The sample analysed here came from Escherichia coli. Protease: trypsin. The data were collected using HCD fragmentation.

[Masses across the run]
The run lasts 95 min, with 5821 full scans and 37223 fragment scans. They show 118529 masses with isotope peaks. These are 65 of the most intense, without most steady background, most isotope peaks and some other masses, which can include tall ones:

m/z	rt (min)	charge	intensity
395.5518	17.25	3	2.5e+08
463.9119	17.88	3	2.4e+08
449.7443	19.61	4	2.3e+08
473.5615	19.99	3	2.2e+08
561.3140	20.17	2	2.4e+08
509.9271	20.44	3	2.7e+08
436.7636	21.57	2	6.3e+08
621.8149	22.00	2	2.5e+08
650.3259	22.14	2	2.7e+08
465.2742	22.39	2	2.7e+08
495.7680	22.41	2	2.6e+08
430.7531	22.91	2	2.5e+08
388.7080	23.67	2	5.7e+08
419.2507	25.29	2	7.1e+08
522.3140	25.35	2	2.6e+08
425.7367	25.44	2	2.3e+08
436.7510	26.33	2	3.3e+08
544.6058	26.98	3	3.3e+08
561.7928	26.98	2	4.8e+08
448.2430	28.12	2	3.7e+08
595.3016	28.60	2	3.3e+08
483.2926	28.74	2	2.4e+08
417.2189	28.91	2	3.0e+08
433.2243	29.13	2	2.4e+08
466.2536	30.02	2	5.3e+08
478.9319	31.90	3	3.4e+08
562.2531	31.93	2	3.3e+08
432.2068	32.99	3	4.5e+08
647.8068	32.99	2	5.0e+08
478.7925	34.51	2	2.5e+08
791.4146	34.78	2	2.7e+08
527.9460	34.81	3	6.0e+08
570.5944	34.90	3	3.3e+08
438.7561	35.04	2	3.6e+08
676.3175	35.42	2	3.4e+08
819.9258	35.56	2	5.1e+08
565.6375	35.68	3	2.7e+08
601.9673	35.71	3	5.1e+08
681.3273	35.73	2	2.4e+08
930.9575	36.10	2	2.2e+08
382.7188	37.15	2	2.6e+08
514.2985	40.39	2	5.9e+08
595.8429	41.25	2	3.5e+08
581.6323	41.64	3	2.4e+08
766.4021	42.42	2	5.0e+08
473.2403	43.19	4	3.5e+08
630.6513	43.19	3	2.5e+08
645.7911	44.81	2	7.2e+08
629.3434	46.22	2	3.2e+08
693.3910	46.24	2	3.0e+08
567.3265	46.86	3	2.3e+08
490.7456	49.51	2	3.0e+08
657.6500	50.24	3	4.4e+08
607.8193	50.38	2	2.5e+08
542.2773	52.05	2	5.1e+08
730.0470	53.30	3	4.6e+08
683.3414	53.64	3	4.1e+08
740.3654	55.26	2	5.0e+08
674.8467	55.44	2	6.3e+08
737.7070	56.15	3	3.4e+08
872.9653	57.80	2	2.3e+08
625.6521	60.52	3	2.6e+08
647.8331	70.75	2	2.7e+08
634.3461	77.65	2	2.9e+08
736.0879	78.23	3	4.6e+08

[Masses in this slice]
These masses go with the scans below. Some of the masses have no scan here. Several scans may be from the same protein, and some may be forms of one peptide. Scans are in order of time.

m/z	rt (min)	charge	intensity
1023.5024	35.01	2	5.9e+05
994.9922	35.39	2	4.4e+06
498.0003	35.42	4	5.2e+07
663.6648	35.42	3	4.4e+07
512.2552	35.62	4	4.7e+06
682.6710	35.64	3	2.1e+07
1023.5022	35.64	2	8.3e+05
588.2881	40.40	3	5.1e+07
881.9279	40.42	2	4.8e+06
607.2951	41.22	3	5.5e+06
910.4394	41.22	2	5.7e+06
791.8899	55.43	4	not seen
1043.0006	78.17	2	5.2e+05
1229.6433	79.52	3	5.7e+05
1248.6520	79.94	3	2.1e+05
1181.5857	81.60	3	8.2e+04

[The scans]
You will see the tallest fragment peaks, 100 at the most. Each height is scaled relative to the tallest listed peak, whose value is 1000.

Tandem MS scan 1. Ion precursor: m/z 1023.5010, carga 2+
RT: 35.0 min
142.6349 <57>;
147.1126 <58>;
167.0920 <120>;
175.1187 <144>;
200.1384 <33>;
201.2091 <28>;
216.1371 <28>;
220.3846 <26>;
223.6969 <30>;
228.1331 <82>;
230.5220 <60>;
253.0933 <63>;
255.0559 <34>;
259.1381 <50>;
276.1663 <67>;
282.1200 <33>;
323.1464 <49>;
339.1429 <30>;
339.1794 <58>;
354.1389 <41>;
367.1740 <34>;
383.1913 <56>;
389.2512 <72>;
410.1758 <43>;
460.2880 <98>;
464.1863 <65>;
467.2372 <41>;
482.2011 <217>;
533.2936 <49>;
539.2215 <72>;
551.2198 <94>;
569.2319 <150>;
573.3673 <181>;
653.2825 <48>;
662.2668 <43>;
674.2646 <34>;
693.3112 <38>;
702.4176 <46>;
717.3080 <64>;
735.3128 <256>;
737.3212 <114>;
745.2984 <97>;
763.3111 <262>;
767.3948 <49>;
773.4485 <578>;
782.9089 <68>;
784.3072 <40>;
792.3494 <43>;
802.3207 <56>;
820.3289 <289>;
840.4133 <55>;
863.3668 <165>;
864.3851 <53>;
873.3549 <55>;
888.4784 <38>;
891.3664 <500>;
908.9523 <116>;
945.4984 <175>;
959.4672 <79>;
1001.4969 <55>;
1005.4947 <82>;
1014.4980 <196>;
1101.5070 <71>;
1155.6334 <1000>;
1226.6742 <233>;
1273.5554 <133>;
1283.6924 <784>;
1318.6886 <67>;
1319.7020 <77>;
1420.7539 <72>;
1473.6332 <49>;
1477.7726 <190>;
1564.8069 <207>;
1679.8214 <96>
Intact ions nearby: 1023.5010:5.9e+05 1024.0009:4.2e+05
Best candidate: AGTHDSH[Carbamidomethyl]GAPLGDAEIALTR (fairly confident)
Explained peaks: 175.1187 y1; 276.1663 y2; 389.2512 y3; 460.2880 y4; 573.3673 y5; 702.4176 y6; 773.4485 y7; 888.4784 y8; 945.4984 y9; 1155.6334 y11; 1226.6742 y12; 1283.6924 y13; 1477.7726 y14; 1564.8069 y15; 782.9089 y15++; 1679.8214 y16; 840.4133 y16++; 908.9523 y17++; 959.4672 y18++; 367.1740 b4; 482.2011 b5; 569.2319 b6; 763.3111 b7; 820.3289 b8; 891.3664 b9; 1101.5070 b11; 1273.5554 b13; 1473.6332 b15; 737.3212 b15++; 259.1381 y2-NH3; 464.1863 b5-H2O; 551.2198 b6-H2O; 745.2984 b7-H2O; 802.3207 b8-H2O; 873.3549 b9-H2O; 339.1794 a4; 735.3128 a7; 1014.4980 precursor-H2O++; 253.0933 internal-HD; 282.1200 internal-SH[Carbamidomethyl]; 323.1464 internal-H[Carbamidomethyl]GA; 339.1429 internal-SH[Carbamidomethyl]G; 354.1389 internal-THD; 383.1913 internal-PLGD; 410.1758 internal-SH[Carbamidomethyl]GA

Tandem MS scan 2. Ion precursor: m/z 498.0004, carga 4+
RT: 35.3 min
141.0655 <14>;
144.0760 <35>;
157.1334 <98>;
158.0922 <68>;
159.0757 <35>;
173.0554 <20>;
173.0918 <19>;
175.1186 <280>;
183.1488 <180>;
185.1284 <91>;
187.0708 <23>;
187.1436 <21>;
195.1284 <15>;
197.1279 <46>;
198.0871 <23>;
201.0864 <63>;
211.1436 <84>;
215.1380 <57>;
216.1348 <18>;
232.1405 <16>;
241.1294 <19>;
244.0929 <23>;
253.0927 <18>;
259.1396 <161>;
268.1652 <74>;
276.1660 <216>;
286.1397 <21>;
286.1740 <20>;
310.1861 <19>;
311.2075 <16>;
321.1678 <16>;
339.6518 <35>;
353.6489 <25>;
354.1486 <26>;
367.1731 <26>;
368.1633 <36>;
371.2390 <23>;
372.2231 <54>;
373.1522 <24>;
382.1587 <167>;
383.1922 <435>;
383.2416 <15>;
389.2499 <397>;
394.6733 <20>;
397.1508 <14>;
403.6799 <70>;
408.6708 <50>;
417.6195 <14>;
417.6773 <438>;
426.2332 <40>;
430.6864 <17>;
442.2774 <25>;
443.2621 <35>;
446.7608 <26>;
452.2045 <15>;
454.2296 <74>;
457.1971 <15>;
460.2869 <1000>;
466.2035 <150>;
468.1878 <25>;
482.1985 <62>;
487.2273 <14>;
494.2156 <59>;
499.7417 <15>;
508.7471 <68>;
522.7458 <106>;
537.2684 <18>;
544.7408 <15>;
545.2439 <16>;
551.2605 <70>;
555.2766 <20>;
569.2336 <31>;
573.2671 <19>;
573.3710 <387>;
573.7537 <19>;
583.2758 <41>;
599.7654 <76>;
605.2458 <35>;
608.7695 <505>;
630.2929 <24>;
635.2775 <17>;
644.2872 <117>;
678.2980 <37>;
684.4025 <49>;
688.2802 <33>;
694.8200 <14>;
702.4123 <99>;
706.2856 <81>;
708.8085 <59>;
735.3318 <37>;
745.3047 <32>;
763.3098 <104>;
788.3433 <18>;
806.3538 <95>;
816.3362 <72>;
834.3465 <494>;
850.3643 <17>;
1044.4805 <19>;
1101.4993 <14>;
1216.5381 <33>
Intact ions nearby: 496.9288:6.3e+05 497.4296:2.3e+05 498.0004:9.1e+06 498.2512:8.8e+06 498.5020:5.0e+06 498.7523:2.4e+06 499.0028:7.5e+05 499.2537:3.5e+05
Relative to scan 1, the neutral mass is about 57.01 Da lighter. Shared peaks include scan 1's b5, b6, y1, y2, y3, y4, y5 and y6. Shifted by that mass: that scan's b7 to 706.2856, b8 to 763.3098, b9 to 834.3465, b11 to 1044.4805, b13 to 1216.5381.
Best candidate: AGTHDSHGAPLGDAEIALTR (confident)
Explained peaks: 175.1186 y1; 276.1660 y2; 389.2499 y3; 195.1284 y3++; 460.2869 y4; 573.3710 y5; 702.4123 y6; 367.1731 b4; 482.1985 b5; 569.2336 b6; 706.2856 b7; 353.6489 b7++; 763.3098 b8; 382.1587 b8++; 834.3465 b9; 417.6773 b9++; 466.2035 b10++; 1044.4805 b11; 522.7458 b11++; 1101.4993 b12; 551.2605 b12++; 1216.5381 b13; 608.7695 b13++; 644.2872 b14++; 708.8085 b15++; 158.0922 y1-NH3; 259.1396 y2-NH3; 371.2390 y3-H2O; 372.2231 y3-NH3; 442.2774 y4-H2O; 443.2621 y4-NH3; 684.4025 y6-H2O; 688.2802 b7-H2O; 745.3047 b8-H2O; 373.1522 b8-H2O++; 816.3362 b9-H2O; 408.6708 b9-H2O++; 457.1971 b10-H2O++; 599.7654 b13-H2O++; 635.2775 b14-H2O++; 678.2980 a7; 806.3538 a9; 141.0655 internal-GT-H2O; 157.1334 internal-IA-CO; 159.0757 internal-GT; 173.0554 internal-GD; 173.0918 internal-AE-CO; 183.1488 internal-PL-CO; 185.1284 internal-IA; 187.0708 internal-DA; 187.1436 internal-LT-CO; 197.1279 internal-LT-H2O; 201.0864 internal-AE; 211.1436 internal-PL; 215.1380 internal-LT; 244.0929 internal-GDA; 253.0927 internal-HD; 268.1652 internal-PLG; 286.1397 internal-LGD; 286.1740 internal-ALT; 383.1922 internal-PLGD; 454.2296 internal-PLGDA

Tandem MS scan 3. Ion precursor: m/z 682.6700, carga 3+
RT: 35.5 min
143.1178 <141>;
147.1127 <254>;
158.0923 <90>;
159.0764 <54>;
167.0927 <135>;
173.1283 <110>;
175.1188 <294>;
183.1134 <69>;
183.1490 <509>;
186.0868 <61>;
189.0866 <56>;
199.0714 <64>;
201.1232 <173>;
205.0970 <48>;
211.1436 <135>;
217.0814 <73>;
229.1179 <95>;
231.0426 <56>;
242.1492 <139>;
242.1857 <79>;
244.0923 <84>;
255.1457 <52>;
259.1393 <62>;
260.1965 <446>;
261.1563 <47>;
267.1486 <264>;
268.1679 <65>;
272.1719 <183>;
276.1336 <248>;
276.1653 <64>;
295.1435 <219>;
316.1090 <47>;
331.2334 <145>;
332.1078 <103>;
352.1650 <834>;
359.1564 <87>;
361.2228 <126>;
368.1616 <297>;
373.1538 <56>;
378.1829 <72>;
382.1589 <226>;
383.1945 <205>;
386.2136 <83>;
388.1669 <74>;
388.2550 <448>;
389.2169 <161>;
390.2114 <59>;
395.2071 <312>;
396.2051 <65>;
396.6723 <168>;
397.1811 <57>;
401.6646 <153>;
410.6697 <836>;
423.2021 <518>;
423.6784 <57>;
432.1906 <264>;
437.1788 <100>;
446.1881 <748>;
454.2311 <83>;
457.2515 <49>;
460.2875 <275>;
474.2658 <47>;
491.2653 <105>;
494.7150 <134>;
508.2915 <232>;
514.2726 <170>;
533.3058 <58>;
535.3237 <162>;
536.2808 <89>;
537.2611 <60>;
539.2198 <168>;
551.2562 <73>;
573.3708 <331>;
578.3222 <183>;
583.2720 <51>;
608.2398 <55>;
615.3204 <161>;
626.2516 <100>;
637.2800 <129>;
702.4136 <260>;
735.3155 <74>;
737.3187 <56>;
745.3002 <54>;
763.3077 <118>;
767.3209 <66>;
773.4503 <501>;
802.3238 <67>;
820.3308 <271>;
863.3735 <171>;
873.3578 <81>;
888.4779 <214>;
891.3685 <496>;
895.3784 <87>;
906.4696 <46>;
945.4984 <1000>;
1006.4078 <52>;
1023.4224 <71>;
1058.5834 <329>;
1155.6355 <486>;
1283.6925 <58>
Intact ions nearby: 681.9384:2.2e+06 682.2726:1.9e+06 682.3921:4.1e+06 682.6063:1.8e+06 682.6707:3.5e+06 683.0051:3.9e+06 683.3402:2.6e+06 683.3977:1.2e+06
The same neutral mass as scan 1, in a different charge state and at about the same time. A modification may sit on another residue here, which would move the fragments between the two sites. The peaks in common include scan 1's y4, y5, y6, y7, y8, y9, y11 and y13.
Best candidate: [Carbamidomethyl]-AGTHDSHGAPLGDAEIALTR (leaning)
Explained peaks: 175.1188 y1; 276.1653 y2; 460.2875 y4; 573.3708 y5; 702.4136 y6; 773.4503 y7; 888.4779 y8; 945.4984 y9; 1058.5834 y10; 1155.6355 y11; 578.3222 y11++; 1283.6925 y13; 186.0868 b2; 539.2198 b5; 626.2516 b6; 763.3077 b7; 382.1589 b7++; 820.3308 b8; 410.6697 b8++; 891.3685 b9; 446.1881 b9++; 494.7150 b10++; 551.2562 b11++; 637.2800 b13++; 737.3187 b15++; 608.2398 b6-H2O; 745.3002 b7-H2O; 373.1538 b7-H2O++; 802.3238 b8-H2O; 401.6646 b8-H2O++; 873.3578 b9-H2O; 437.1788 b9-H2O++; 158.0923 a2; 259.1393 a3; 735.3155 a7; 863.3735 a9; 159.0764 internal-GT; 183.1490 internal-PL-CO; 211.1436 internal-PL; 244.0923 internal-GDA; 383.1945 internal-PLGD; 454.2311 internal-PLGDA; 583.2720 internal-PLGDAE

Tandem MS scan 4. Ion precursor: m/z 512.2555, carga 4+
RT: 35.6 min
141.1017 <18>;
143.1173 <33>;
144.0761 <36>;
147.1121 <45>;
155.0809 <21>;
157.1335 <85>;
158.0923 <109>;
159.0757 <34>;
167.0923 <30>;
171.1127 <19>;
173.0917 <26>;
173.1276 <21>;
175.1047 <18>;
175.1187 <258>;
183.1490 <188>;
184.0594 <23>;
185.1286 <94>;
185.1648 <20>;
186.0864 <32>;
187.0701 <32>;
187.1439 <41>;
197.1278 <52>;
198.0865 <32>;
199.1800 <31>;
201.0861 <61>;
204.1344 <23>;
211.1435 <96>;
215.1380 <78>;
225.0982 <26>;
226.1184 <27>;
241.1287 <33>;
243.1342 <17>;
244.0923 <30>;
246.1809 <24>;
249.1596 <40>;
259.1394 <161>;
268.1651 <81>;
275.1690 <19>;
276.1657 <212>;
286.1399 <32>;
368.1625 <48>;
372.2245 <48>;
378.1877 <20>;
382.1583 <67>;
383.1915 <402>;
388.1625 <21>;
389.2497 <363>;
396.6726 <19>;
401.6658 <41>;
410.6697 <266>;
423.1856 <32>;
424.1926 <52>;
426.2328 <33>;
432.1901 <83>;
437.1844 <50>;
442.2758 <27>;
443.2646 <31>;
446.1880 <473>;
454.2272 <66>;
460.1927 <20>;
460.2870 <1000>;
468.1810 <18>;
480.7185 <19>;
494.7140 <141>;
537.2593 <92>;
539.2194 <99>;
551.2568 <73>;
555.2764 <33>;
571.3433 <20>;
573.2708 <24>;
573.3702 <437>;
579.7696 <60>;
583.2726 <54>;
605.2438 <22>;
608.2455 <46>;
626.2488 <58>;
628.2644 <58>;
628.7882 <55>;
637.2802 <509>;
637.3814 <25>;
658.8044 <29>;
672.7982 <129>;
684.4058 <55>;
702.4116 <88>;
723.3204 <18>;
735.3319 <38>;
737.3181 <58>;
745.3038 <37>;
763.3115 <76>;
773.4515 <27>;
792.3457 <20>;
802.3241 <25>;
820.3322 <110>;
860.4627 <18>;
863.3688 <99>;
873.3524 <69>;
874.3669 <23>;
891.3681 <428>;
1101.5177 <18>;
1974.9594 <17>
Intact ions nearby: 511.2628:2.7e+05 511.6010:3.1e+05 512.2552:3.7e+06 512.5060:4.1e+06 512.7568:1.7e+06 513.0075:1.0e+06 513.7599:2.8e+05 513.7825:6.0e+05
Same neutral mass as scan 1, in a different charge state. A modification may sit on another residue here, which would move the fragments between the two sites. Recurring here: scan 1's b15++, y1, y2, y3, y4, y5, y6 and y7.
Best candidate: [Carbamidomethyl]-AGTHDSHGAPLGDAEIALTR (leaning); else AGTH[Carbamidomethyl]DSHGAPLGDAEIALTR (doubtful)
The peaks do not settle the modification site.
Explained peaks, assuming the first: 175.1187 y1; 276.1657 y2; 389.2497 y3; 460.2870 y4; 573.3702 y5; 702.4116 y6; 773.4515 y7; 186.0864 b2; 424.1926 b4; 539.2194 b5; 626.2488 b6; 763.3115 b7; 382.1583 b7++; 820.3322 b8; 410.6697 b8++; 891.3681 b9; 446.1880 b9++; 494.7140 b10++; 551.2568 b11++; 579.7696 b12++; 637.2802 b13++; 672.7982 b14++; 737.3181 b15++; 372.2245 y3-NH3; 442.2758 y4-H2O; 443.2646 y4-NH3; 684.4058 y6-H2O; 608.2455 b6-H2O; 745.3038 b7-H2O; 802.3241 b8-H2O; 401.6658 b8-H2O++; 873.3524 b9-H2O; 437.1844 b9-H2O++; 158.0923 a2; 259.1394 a3; 863.3688 a9; 143.1173 internal-LG-CO; 157.1335 internal-IA-CO; 159.0757 internal-GT; 171.1127 internal-LG; 173.0917 internal-AE-CO; 183.1490 internal-PL-CO; 185.1286 internal-IA; 187.0701 internal-DA; 187.1439 internal-LT-CO; 197.1278 internal-LT-H2O; 201.0861 internal-AE; 211.1435 internal-PL; 215.1380 internal-LT; 225.0982 internal-SH; 226.1184 internal-GAP; 243.1342 internal-EI; 244.0923 internal-GDA; 268.1651 internal-PLG; 286.1399 internal-LGD; 383.1915 internal-PLGD; 454.2272 internal-PLGDA; 583.2726 internal-PLGDAE

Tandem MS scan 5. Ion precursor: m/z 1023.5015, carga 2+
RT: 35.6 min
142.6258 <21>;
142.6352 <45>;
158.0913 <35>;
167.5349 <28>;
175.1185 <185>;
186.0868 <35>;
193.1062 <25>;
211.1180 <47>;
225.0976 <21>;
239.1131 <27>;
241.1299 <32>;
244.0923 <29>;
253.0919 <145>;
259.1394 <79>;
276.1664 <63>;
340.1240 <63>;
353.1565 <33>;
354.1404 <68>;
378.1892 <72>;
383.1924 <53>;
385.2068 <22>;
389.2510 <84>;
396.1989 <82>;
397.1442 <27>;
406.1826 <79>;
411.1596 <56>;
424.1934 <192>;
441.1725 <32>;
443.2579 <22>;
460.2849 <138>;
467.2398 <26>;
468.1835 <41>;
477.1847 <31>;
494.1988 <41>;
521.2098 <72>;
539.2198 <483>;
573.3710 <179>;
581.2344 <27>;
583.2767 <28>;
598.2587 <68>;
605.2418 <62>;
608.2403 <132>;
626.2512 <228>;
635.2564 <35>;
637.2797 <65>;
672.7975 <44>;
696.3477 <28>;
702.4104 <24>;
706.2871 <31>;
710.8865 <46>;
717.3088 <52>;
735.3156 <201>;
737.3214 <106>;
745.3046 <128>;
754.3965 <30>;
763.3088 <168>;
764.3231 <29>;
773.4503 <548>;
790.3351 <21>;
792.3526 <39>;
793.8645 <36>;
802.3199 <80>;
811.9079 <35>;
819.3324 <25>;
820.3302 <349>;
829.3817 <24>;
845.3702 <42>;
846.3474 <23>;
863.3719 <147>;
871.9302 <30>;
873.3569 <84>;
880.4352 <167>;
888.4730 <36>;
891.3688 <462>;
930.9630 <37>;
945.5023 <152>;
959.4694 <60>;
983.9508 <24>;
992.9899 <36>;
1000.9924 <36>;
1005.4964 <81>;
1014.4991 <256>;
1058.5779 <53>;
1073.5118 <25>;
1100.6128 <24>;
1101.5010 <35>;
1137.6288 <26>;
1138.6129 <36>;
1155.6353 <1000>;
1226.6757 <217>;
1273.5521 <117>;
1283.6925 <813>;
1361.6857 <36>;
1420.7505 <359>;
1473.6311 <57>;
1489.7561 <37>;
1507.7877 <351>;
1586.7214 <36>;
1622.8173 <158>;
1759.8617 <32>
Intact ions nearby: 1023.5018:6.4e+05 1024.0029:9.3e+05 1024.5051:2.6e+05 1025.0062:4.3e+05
The same precursor as scan 1. A modification may sit on another residue here, which would move the fragments between the two sites. Recurring here: that scan's y5, y6, y7, y8, y9, y11, y12 and y13.
Best candidate: [Carbamidomethyl]-AGTHDSHGAPLGDAEIALTR (fairly confident)
Explained peaks: 175.1185 y1; 276.1664 y2; 389.2510 y3; 460.2849 y4; 573.3710 y5; 702.4104 y6; 773.4503 y7; 888.4730 y8; 945.5023 y9; 1058.5779 y10; 1155.6353 y11; 1226.6757 y12; 1283.6925 y13; 1420.7505 y14; 710.8865 y14++; 1507.7877 y15; 754.3965 y15++; 1622.8173 y16; 811.9079 y16++; 1759.8617 y17; 880.4352 y17++; 930.9630 y18++; 959.4694 y19++; 186.0868 b2; 424.1934 b4; 539.2198 b5; 626.2512 b6; 763.3088 b7; 820.3302 b8; 891.3688 b9; 1101.5010 b11; 1273.5521 b13; 637.2797 b13++; 672.7975 b14++; 1473.6311 b15; 737.3214 b15++; 1586.7214 b16; 793.8645 b16++; 829.3817 b17++; 443.2579 y4-NH3; 1137.6288 y11-H2O; 1138.6129 y11-NH3; 871.9302 y17-NH3++; 406.1826 b4-H2O; 521.2098 b5-H2O; 608.2403 b6-H2O; 745.3046 b7-H2O; 802.3199 b8-H2O; 873.3569 b9-H2O; 158.0913 a2; 259.1394 a3; 396.1989 a4; 598.2587 a6; 735.3156 a7; 863.3719 a9; 1073.5118 a11; 1014.4991 precursor-H2O++; 211.1180 internal-TH-CO; 225.0976 internal-SH; 239.1131 internal-TH; 244.0923 internal-GDA; 253.0919 internal-HD; 340.1240 internal-HDS; 353.1565 internal-SHGA; 354.1404 internal-THD; 383.1924 internal-PLGD; 385.2068 internal-AEIA; 397.1442 internal-DSHG; 411.1596 internal-GTHD; 441.1725 internal-THDS; 477.1847 internal-HDSH

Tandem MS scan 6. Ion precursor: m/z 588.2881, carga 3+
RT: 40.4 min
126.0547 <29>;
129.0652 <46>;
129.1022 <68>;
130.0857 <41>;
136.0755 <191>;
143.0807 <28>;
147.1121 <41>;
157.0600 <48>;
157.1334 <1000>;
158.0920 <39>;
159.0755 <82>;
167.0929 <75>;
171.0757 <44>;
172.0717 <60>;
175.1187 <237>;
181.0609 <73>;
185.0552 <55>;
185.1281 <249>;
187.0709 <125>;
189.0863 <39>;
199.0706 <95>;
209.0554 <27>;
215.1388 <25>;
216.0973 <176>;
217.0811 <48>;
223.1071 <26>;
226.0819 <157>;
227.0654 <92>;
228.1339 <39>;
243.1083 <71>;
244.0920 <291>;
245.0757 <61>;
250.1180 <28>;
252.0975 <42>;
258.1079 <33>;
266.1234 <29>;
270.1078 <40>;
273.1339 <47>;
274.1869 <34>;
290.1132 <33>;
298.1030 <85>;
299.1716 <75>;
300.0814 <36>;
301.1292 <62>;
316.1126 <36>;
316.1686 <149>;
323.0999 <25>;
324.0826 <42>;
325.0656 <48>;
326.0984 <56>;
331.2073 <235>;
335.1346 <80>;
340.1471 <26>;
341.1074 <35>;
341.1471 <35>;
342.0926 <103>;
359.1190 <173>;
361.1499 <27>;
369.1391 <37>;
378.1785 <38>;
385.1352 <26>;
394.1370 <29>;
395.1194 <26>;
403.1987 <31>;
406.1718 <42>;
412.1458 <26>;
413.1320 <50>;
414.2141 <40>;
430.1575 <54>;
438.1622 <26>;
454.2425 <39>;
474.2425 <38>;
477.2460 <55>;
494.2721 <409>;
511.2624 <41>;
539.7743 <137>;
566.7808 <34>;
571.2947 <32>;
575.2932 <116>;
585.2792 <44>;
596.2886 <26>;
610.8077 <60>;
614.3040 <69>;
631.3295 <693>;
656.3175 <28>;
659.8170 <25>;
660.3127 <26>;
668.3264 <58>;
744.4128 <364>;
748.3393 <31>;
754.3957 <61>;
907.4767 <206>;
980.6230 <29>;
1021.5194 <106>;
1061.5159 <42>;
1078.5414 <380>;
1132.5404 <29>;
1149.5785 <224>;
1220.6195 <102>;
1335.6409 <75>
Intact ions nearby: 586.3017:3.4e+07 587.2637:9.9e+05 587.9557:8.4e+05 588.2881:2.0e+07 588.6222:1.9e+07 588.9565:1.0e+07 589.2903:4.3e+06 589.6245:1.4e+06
Best candidate: AINEDAAGNYIHYGVR (confident)
Explained peaks: 175.1187 y1; 274.1869 y2; 331.2073 y3; 494.2721 y4; 631.3295 y5; 316.1686 y5++; 744.4128 y6; 907.4767 y7; 454.2425 y7++; 1021.5194 y8; 511.2624 y8++; 1078.5414 y9; 539.7743 y9++; 1149.5785 y10; 575.2932 y10++; 1220.6195 y11; 610.8077 y11++; 1335.6409 y12; 668.3264 y12++; 185.1281 b2; 299.1716 b3; 158.0920 y1-NH3; 477.2460 y4-NH3; 614.3040 y5-NH3; 1061.5159 y9-NH3; 566.7808 y10-NH3++; 659.8170 y12-NH3++; 157.1334 a2; 129.0652 internal-AG; 143.0807 internal-AA; 159.0755 internal-DA-CO; 172.0717 internal-GN; 187.0709 internal-DA; 216.0973 internal-NE-CO; 217.0811 internal-ED-CO; 226.0819 internal-NE-H2O; 227.0654 internal-ED-H2O; 228.1339 internal-IN; 243.1083 internal-AGN; 244.0920 internal-NE; 245.0757 internal-ED; 258.1079 internal-DAA; 273.1339 internal-HY-CO; 298.1030 internal-EDA-H2O; 301.1292 internal-HY; 316.1126 internal-EDA; 335.1346 internal-GNY; 341.1074 internal-NED-H2O; 359.1190 internal-NED; 406.1718 internal-AGNY; 414.2141 internal-YIH; 430.1575 internal-NEDA; 136.0755 Y immonium; 660.3127 y12-NH3++ isotope

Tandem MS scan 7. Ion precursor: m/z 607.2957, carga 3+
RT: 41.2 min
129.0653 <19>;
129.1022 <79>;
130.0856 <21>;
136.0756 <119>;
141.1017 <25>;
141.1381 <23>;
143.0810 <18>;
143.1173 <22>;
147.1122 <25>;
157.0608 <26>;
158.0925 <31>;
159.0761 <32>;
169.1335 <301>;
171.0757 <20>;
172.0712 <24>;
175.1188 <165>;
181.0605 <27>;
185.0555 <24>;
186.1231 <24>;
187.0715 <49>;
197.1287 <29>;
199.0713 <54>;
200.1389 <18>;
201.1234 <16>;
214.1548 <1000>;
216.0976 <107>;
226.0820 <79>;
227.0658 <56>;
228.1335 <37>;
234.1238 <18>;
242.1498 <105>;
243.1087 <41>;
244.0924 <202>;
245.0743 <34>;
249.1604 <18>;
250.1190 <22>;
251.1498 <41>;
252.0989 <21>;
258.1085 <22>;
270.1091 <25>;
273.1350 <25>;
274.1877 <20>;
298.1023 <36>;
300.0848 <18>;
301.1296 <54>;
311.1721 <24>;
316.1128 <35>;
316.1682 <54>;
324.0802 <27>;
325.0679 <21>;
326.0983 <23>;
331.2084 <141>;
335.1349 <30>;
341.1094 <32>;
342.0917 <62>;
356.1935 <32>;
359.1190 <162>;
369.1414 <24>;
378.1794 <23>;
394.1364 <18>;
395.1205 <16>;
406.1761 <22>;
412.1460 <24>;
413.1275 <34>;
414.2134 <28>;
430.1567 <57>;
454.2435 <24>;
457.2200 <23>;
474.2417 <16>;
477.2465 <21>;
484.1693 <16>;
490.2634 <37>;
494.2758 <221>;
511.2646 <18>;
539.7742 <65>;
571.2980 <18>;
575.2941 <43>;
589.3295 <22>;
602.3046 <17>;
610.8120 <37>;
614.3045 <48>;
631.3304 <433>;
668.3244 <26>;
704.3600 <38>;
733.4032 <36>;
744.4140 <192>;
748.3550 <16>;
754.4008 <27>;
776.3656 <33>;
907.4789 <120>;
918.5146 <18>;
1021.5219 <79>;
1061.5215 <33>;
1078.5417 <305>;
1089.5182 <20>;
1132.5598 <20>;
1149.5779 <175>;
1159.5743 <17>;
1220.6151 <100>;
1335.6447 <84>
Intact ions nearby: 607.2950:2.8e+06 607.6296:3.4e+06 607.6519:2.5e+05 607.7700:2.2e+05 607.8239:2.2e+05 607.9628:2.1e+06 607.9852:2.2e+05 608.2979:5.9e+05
Relative to scan 6, this peptide measures about 57.02 Da heavier. Recurring here: scan 6's y9, y9++, y10, y10++, y11, y11++, y12 and y12++. Moved by the same mass: that scan's b2 to 242.1498, b3 to 356.1935.
Best candidate: [Carbamidomethyl]-AINEDAAGNYIHYGVR (fairly confident)
Explained peaks: 175.1188 y1; 274.1877 y2; 331.2084 y3; 494.2758 y4; 631.3304 y5; 316.1682 y5++; 744.4140 y6; 907.4789 y7; 454.2435 y7++; 1021.5219 y8; 511.2646 y8++; 1078.5417 y9; 539.7742 y9++; 1149.5779 y10; 575.2941 y10++; 1220.6151 y11; 610.8120 y11++; 1335.6447 y12; 668.3244 y12++; 129.0653 b1; 242.1498 b2; 356.1935 b3; 158.0925 y1-NH3; 477.2465 y4-NH3; 614.3045 y5-NH3; 1061.5215 y9-NH3; 1132.5598 y10-NH3; 602.3046 y11-NH3++; 214.1548 a2; 143.0810 internal-AA; 159.0761 internal-DA-CO; 172.0712 internal-GN; 187.0715 internal-DA; 200.1389 internal-IN-CO; 216.0976 internal-NE-CO; 226.0820 internal-NE-H2O; 227.0658 internal-ED-H2O; 228.1335 internal-IN; 243.1087 internal-AGN; 244.0924 internal-NE; 245.0743 internal-ED; 251.1498 internal-IH; 258.1085 internal-DAA; 273.1350 internal-HY-CO; 298.1023 internal-EDA-H2O; 301.1296 internal-HY; 316.1128 internal-EDA; 335.1349 internal-GNY; 341.1094 internal-NED-H2O; 359.1190 internal-NED; 414.2134 internal-YIH; 430.1567 internal-NEDA; 457.2200 internal-HYGV; 136.0756 Y immonium

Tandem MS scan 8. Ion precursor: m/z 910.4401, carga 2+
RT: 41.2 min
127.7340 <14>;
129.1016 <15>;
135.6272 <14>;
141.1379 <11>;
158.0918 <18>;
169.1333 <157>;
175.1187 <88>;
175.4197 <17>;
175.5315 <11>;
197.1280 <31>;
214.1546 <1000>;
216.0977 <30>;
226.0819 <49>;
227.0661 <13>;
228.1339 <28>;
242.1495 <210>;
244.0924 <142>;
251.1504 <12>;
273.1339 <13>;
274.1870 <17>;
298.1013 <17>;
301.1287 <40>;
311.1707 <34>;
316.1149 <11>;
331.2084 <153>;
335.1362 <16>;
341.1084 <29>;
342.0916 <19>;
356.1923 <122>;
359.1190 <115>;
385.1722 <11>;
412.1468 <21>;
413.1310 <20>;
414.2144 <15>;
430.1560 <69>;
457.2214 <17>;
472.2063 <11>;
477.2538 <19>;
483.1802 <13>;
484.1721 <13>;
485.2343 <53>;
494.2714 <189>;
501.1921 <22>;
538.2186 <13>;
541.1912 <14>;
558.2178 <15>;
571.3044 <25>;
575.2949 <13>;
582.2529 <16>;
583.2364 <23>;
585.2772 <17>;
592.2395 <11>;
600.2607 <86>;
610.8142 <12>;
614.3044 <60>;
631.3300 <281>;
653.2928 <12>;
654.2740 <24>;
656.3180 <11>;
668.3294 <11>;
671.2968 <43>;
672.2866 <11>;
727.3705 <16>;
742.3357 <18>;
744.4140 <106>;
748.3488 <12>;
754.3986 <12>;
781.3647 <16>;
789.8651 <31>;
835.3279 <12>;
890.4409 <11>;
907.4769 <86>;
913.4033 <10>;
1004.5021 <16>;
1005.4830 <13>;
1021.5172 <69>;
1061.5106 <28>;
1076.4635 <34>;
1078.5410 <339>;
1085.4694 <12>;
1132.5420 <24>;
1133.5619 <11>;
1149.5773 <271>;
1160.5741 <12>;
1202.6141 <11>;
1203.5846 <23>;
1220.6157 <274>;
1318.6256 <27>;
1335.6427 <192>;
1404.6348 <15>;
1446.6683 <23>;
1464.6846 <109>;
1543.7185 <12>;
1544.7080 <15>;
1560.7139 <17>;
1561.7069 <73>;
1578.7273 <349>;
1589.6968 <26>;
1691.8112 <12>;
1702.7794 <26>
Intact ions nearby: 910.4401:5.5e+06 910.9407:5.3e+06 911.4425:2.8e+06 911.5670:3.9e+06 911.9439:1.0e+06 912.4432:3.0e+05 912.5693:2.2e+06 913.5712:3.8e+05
The same neutral mass as scan 7, at another charge and at about the same time. Recurring here: that scan's y8, y9, y10, y10++, y11, y11++, y12 and y12++.
Best candidate: [Carbamidomethyl]-AINEDAAGNYIHYGVR (leaning)
Explained peaks: 175.1187 y1; 274.1870 y2; 331.2084 y3; 494.2714 y4; 631.3300 y5; 744.4140 y6; 907.4769 y7; 1021.5172 y8; 1078.5410 y9; 1149.5773 y10; 575.2949 y10++; 1220.6157 y11; 610.8142 y11++; 1335.6427 y12; 668.3294 y12++; 1464.6846 y13; 1578.7273 y14; 789.8651 y14++; 1691.8112 y15; 242.1495 b2; 356.1923 b3; 485.2343 b4; 600.2607 b5; 671.2968 b6; 742.3357 b7; 913.4033 b9; 1076.4635 b10; 158.0918 y1-NH3; 614.3044 y5-NH3; 1004.5021 y8-NH3; 1061.5106 y9-NH3; 1132.5420 y10-NH3; 1203.5846 y11-NH3; 1318.6256 y12-NH3; 1446.6683 y13-H2O; 1560.7139 y14-H2O; 1561.7069 y14-NH3; 582.2529 b5-H2O; 583.2364 b5-NH3; 653.2928 b6-H2O; 654.2740 b6-NH3; 214.1546 a2; 216.0977 internal-NE-CO; 226.0819 internal-NE-H2O; 228.1339 internal-IN; 244.0924 internal-NE; 251.1504 internal-IH; 273.1339 internal-HY-CO; 298.1013 internal-EDA-H2O; 301.1287 internal-HY; 316.1149 internal-EDA; 335.1362 internal-GNY; 341.1084 internal-NED-H2O; 359.1190 internal-NED; 414.2144 internal-YIH; 430.1560 internal-NEDA; 457.2214 internal-HYGV; 472.2063 internal-INED

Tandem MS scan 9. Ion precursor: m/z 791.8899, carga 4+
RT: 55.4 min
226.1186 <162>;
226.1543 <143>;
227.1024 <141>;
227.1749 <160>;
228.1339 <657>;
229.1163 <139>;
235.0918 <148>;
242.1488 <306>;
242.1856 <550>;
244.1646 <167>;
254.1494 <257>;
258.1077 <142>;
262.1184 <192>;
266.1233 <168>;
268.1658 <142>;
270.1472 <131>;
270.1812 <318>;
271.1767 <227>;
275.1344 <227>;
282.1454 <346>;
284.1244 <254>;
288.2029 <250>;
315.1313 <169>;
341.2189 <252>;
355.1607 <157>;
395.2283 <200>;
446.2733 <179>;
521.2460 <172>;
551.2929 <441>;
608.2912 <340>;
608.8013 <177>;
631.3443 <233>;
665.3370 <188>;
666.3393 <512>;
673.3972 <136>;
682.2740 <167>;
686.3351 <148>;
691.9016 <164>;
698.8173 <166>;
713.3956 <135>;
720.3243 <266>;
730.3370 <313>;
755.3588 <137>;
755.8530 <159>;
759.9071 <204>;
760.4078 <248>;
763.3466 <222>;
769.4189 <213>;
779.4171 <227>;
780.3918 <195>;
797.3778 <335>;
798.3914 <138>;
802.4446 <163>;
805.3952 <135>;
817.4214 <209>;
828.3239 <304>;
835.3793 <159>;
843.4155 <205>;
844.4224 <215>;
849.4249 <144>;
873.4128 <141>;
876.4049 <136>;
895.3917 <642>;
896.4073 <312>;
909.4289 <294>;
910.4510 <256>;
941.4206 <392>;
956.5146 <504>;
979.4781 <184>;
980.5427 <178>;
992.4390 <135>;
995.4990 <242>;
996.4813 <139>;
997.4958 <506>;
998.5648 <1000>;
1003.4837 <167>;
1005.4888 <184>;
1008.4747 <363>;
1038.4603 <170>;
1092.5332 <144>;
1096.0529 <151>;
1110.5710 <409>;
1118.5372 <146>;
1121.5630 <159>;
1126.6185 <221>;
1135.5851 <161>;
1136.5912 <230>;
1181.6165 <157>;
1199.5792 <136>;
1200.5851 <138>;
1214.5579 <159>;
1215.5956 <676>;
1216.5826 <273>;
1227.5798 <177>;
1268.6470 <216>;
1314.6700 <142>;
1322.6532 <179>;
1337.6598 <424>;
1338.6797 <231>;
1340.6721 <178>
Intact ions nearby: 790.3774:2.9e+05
Best candidate: Q[Deamidated]VMVYTHDSIGLGEDGPTHQPVEQVASLR (tentative); else QVMVYTHDSIGLGEDGPTHQPVEQVASLR selected as M+1 (doubtful)
The 1 Da shift has two readings: isotope or deamidation.
Explained peaks, assuming the first: 288.2029 y2; 446.2733 y4; 673.3972 y6; 802.4446 y7; 998.5648 y9; 1126.6185 y10; 759.9071 y14++; 817.4214 y15++; 910.4510 y17++; 995.4990 y19++; 979.4781 y27+++; 229.1163 b2; 755.3588 b21+++; 271.1767 y2-NH3; 980.5427 y9-H2O; 1214.5579 b11-H2O; 760.4078 y14++ isotope

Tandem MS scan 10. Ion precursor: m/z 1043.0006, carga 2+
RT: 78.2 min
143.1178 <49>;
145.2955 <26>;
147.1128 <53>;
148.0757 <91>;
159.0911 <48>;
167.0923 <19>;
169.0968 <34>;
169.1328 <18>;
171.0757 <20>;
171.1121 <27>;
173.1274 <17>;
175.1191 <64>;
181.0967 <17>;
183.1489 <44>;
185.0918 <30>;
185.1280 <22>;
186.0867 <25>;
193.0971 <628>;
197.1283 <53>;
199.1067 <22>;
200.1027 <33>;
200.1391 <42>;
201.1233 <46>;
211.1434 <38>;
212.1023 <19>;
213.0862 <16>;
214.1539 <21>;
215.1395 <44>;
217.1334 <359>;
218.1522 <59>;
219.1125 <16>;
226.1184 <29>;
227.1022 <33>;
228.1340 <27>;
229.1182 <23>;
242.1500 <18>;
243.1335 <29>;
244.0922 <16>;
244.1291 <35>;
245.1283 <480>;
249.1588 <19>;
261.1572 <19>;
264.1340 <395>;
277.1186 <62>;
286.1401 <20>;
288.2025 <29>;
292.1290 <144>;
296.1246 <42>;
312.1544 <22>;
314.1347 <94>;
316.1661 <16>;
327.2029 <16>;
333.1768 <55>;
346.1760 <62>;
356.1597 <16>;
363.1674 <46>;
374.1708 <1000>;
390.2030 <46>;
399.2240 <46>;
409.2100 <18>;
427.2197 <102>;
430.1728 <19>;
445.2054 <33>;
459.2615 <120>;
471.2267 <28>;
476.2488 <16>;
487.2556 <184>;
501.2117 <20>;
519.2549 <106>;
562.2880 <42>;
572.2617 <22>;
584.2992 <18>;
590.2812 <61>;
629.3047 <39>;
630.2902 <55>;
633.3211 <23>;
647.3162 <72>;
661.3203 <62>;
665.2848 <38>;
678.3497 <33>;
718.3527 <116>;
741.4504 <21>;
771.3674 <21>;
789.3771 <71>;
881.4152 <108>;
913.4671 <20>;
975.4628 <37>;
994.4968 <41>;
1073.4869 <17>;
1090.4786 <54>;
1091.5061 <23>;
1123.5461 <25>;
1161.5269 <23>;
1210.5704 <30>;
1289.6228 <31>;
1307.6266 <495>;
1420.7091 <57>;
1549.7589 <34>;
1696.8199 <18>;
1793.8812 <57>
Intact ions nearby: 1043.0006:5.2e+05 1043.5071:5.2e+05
Best candidate: [Carbamidomethyl]-YAPFEIPSEIYAQWDAK (leaning)
Explained peaks: 147.1128 y1; 218.1522 y2; 333.1768 y3; 519.2549 y4; 647.3162 y5; 718.3527 y6; 881.4152 y7; 994.4968 y8; 1123.5461 y9; 1210.5704 y10; 1307.6266 y11; 1420.7091 y12; 1549.7589 y13; 1696.8199 y14; 1793.8812 y15; 292.1290 b2; 665.2848 b5; 1091.5061 b9; 200.1391 y2-H2O; 201.1233 y2-NH3; 629.3047 y5-H2O; 630.2902 y5-NH3; 1289.6228 y11-H2O; 1073.4869 b9-H2O; 193.0971 a1; 264.1340 a2; 296.1246 internal-PSE-H2O; 314.1347 internal-PSE; 316.1661 internal-APF; 356.1597 internal-PFE-H2O; 363.1674 internal-YAQ; 374.1708 internal-PFE; 390.2030 internal-FEI; 427.2197 internal-EIPS; 430.1728 internal-QWD; 445.2054 internal-APFE; 476.2488 internal-IYAQ; 487.2556 internal-PFEI; 501.2117 internal-AQWD; 590.2812 internal-PSEIY; 661.3203 internal-PSEIYA; 159.0911 W immonium

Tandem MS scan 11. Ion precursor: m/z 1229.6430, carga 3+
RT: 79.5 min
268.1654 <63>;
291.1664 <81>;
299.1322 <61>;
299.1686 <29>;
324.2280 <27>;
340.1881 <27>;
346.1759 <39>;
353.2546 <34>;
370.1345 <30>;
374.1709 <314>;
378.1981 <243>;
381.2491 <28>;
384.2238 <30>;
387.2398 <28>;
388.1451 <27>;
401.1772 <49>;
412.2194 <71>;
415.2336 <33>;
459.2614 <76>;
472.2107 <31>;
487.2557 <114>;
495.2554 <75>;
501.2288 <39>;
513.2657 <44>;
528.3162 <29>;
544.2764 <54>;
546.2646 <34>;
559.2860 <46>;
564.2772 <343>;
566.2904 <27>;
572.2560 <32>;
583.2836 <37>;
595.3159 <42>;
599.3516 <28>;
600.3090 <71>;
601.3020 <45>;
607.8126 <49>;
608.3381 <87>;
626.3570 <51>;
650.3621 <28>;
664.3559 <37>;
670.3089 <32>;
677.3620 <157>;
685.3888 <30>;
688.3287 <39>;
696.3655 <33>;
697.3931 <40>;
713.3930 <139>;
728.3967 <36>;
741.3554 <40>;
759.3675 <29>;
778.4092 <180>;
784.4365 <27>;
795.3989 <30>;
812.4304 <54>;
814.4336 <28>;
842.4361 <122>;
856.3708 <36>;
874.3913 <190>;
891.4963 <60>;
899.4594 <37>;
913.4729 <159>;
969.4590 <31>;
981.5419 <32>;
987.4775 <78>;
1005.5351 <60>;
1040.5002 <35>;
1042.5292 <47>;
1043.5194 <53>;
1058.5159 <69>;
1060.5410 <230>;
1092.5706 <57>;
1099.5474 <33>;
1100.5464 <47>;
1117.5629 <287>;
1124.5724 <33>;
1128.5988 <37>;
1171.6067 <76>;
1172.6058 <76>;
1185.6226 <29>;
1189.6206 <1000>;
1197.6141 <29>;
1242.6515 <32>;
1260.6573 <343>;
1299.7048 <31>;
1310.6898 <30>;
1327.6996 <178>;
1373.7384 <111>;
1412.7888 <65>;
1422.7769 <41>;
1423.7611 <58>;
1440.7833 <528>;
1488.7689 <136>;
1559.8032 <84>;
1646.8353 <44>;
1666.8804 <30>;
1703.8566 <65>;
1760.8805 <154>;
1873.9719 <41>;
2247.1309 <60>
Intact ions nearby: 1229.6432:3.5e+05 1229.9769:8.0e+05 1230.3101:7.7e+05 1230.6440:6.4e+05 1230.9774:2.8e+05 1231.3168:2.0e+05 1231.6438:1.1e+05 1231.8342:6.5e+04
Best candidate: KASQNAIEAFGPLLPEFLGGSADLAPSNLTLWSGSK (confident)
Explained peaks: 291.1664 y3; 378.1981 y4; 564.2772 y5; 677.3620 y6; 778.4092 y7; 891.4963 y8; 1005.5351 y9; 1092.5706 y10; 1189.6206 y11; 595.3159 y11++; 1260.6573 y12; 1373.7384 y13; 1488.7689 y14; 1559.8032 y15; 1646.8353 y16; 1703.8566 y17; 1760.8805 y18; 1873.9719 y19; 2247.1309 y22; 415.2336 b4; 600.3090 b6; 713.3930 b7; 842.4361 b8; 913.4729 b9; 1060.5410 b10; 1117.5629 b11; 559.2860 b11++; 607.8126 b12++; 1327.6996 b13; 664.3559 b13++; 1440.7833 b14; 1666.8804 b16; 546.2646 y5-H2O; 1171.6067 y11-H2O; 1242.6515 y12-H2O; 583.2836 b6-NH3; 696.3655 b7-NH3; 1042.5292 b10-H2O; 1043.5194 b10-NH3; 1099.5474 b11-H2O; 1100.5464 b11-NH3; 1422.7769 b14-H2O; 1423.7611 b14-NH3; 1299.7048 a13; 1412.7888 a14; 268.1654 internal-GPL; 299.1322 internal-PSN; 299.1686 internal-NAI; 324.2280 internal-PLL; 340.1881 internal-LPE; 374.1709 internal-PEF; 381.2491 internal-GPLL; 401.1772 internal-ASQN; 412.2194 internal-PSNL; 487.2557 internal-LPEF; 513.2657 internal-PSNLT; 544.2764 internal-PEFLG; 601.3020 internal-PEFLGG; 697.3931 internal-PLLPEF; 1172.6058 y11-H2O isotope

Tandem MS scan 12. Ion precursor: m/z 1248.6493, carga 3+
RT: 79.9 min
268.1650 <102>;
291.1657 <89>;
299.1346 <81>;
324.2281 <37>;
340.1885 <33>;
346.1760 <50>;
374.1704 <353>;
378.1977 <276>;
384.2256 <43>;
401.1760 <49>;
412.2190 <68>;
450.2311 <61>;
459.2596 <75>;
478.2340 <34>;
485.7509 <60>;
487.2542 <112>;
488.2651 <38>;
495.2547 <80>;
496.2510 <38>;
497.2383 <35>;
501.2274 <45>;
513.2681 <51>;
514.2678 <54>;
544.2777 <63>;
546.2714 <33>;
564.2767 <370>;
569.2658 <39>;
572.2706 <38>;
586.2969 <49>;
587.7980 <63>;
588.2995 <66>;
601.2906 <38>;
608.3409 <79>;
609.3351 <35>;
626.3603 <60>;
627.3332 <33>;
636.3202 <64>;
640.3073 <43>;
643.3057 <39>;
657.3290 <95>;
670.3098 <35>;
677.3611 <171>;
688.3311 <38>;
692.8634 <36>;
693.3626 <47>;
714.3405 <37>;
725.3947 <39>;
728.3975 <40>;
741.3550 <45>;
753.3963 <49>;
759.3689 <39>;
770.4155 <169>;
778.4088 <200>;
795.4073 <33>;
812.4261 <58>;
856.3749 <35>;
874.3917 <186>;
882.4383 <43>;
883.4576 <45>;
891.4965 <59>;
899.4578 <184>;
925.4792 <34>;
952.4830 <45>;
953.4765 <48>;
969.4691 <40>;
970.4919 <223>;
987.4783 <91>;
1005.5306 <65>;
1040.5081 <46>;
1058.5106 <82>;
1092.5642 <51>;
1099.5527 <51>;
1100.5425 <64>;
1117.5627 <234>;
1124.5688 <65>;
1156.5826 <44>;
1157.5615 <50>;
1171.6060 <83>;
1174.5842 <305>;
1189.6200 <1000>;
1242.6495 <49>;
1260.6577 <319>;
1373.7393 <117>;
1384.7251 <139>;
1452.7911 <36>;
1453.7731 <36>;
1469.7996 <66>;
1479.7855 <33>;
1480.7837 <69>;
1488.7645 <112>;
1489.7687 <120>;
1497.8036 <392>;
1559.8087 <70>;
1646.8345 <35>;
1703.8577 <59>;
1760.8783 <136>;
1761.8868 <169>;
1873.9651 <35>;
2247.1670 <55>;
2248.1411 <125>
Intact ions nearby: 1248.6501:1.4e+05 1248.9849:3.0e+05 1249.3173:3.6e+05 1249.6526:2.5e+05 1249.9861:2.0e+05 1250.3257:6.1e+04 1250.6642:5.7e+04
Against scan 11, the neutral mass is about 57.02 Da heavier. The peaks in common include that scan's y12, y13, y14, y15, y16, y17, y18 and y19. Shifted by that mass: scan 11's b6 to 657.3290, b7 to 770.4155, b8 to 899.4578, b9 to 970.4919, b10 to 1117.5627.
Best candidate: [Carbamidomethyl]-KASQNAIEAFGPLLPEFLGGSADLAPSNLTLWSGSK (leaning)
Explained peaks: 291.1657 y3; 378.1977 y4; 564.2767 y5; 677.3611 y6; 778.4088 y7; 891.4965 y8; 1005.5306 y9; 1092.5642 y10; 1189.6200 y11; 1260.6577 y12; 1373.7393 y13; 1488.7645 y14; 1559.8087 y15; 1646.8345 y16; 1703.8577 y17; 1760.8783 y18; 1873.9651 y19; 586.2969 b5; 657.3290 b6; 770.4155 b7; 899.4578 b8; 450.2311 b8++; 970.4919 b9; 485.7509 b9++; 1117.5627 b10; 1174.5842 b11; 587.7980 b11++; 636.3202 b12++; 1384.7251 b13; 692.8634 b13++; 1497.8036 b14; 1242.6495 b24++; 546.2714 y5-H2O; 1171.6060 y11-H2O; 569.2658 b5-NH3; 640.3073 b6-NH3; 882.4383 b8-NH3; 952.4830 b9-H2O; 953.4765 b9-NH3; 1099.5527 b10-H2O; 1100.5425 b10-NH3; 1156.5826 b11-H2O; 1157.5615 b11-NH3; 1479.7855 b14-H2O; 1480.7837 b14-NH3; 268.1650 internal-GPL; 299.1346 internal-PSN; 324.2281 internal-PLL; 340.1885 internal-LPE; 374.1704 internal-PEF; 401.1760 internal-ASQN; 412.2190 internal-PSNL; 487.2542 internal-LPEF; 513.2681 internal-PSNLT; 544.2777 internal-PEFLG; 588.2995 b11++ isotope; 693.3626 b13++ isotope; 1489.7687 y14 isotope; 1761.8868 y18 isotope

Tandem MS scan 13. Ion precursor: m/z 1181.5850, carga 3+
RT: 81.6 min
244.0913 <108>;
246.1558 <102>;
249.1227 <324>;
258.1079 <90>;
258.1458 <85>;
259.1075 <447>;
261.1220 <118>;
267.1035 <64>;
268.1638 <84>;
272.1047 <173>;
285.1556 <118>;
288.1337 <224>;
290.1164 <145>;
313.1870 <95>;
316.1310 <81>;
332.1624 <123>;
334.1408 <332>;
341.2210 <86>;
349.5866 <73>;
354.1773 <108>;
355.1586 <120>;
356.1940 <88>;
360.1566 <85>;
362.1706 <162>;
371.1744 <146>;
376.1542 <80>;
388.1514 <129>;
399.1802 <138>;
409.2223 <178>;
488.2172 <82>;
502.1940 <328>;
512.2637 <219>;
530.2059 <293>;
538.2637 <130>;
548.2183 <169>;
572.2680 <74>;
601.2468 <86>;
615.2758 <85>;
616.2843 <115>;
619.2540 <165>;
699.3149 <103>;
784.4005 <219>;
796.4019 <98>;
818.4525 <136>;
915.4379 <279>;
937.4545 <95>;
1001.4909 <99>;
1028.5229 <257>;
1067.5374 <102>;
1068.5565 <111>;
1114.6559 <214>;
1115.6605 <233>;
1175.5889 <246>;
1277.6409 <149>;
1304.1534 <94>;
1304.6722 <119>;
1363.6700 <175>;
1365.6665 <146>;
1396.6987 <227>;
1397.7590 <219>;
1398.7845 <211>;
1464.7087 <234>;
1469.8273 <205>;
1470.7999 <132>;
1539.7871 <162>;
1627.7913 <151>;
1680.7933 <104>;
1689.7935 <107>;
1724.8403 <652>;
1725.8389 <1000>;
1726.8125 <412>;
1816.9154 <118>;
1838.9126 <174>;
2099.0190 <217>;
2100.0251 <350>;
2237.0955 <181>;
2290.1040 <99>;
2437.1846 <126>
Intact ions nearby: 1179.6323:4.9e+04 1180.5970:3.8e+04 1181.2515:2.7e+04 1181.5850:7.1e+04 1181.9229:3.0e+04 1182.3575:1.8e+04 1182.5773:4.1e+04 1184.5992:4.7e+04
Best candidate: EFGMTAIANGISLHGGFLPYTSTFLMFVEYAR selected as M+2 (leaning); else EFGMTAIAN[Deamidated]GISLHGGFLPYTSTFLMFVEYAR selected as M+1 (doubtful)
The 1 Da shift has two readings: isotope or deamidation.
Explained peaks, assuming the first: 246.1558 y2; 409.2223 y3; 538.2637 y4; 784.4005 y6; 915.4379 y7; 1028.5229 y8; 1175.5889 y9; 1363.6700 y11; 1464.7087 y12; 1627.7913 y13; 1724.8403 y14; 2099.0190 y18; 334.1408 b3; 1816.9154 b18; 261.1220 y4-NH3++; 259.1075 b2-H2O; 316.1310 b3-H2O; 548.2183 b5-H2O; 619.2540 b6-H2O; 249.1227 a2; 258.1458 internal-GIS; 272.1047 internal-GMT-H2O; 285.1556 internal-NGI; 290.1164 internal-GMT; 356.1940 internal-IANG; 362.1706 internal-PYT; 399.1802 internal-HGGF; 1725.8389 y14 isotope; 2100.0251 y18 isotope

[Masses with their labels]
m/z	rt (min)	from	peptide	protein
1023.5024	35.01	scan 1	AGTHDSH[Carbamidomethyl]GAPLGDAEIALTR	tktA
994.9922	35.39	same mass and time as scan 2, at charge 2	AGTHDSHGAPLGDAEIALTR	tktA
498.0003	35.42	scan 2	AGTHDSHGAPLGDAEIALTR	tktA
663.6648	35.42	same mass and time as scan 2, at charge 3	AGTHDSHGAPLGDAEIALTR	tktA
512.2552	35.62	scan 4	[Carbamidomethyl]-AGTHDSHGAPLGDAEIALTR (uncertain)	tktA, if the peptide is right
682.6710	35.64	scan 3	[Carbamidomethyl]-AGTHDSHGAPLGDAEIALTR (uncertain)	tktA, if the peptide is right
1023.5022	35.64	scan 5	[Carbamidomethyl]-AGTHDSHGAPLGDAEIALTR	tktA
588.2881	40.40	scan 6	AINEDAAGNYIHYGVR	tktA
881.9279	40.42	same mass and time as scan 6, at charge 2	AINEDAAGNYIHYGVR	tktA
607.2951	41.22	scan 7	[Carbamidomethyl]-AINEDAAGNYIHYGVR	tktA
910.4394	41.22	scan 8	[Carbamidomethyl]-AINEDAAGNYIHYGVR (uncertain)	tktA, if the peptide is right
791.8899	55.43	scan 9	Q[Deamidated]VMVYTHDSIGLGEDGPTHQPVEQVASLR (only a guess)	tktA, if the peptide is right
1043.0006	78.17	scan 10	[Carbamidomethyl]-YAPFEIPSEIYAQWDAK (uncertain)	tktA, if the peptide is right
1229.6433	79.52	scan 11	KASQNAIEAFGPLLPEFLGGSADLAPSNLTLWSGSK	tktA
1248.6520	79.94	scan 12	[Carbamidomethyl]-KASQNAIEAFGPLLPEFLGGSADLAPSNLTLWSGSK (uncertain)	tktA, if the peptide is right
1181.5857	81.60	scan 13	EFGMTAIANGISLHGGFLPYTSTFLMFVEYAR selected as M+2 (uncertain)	tktA

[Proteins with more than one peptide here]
- Scans 1, 2, 5, 6, 7, 11 and 13: 4 peptides of Transketolase 1 (tktA, P27302). These scans cover residues 255-274 and 359-442 of its 663 residues. Scans 3, 4, 8, 9, 10 and 12 may belong here too.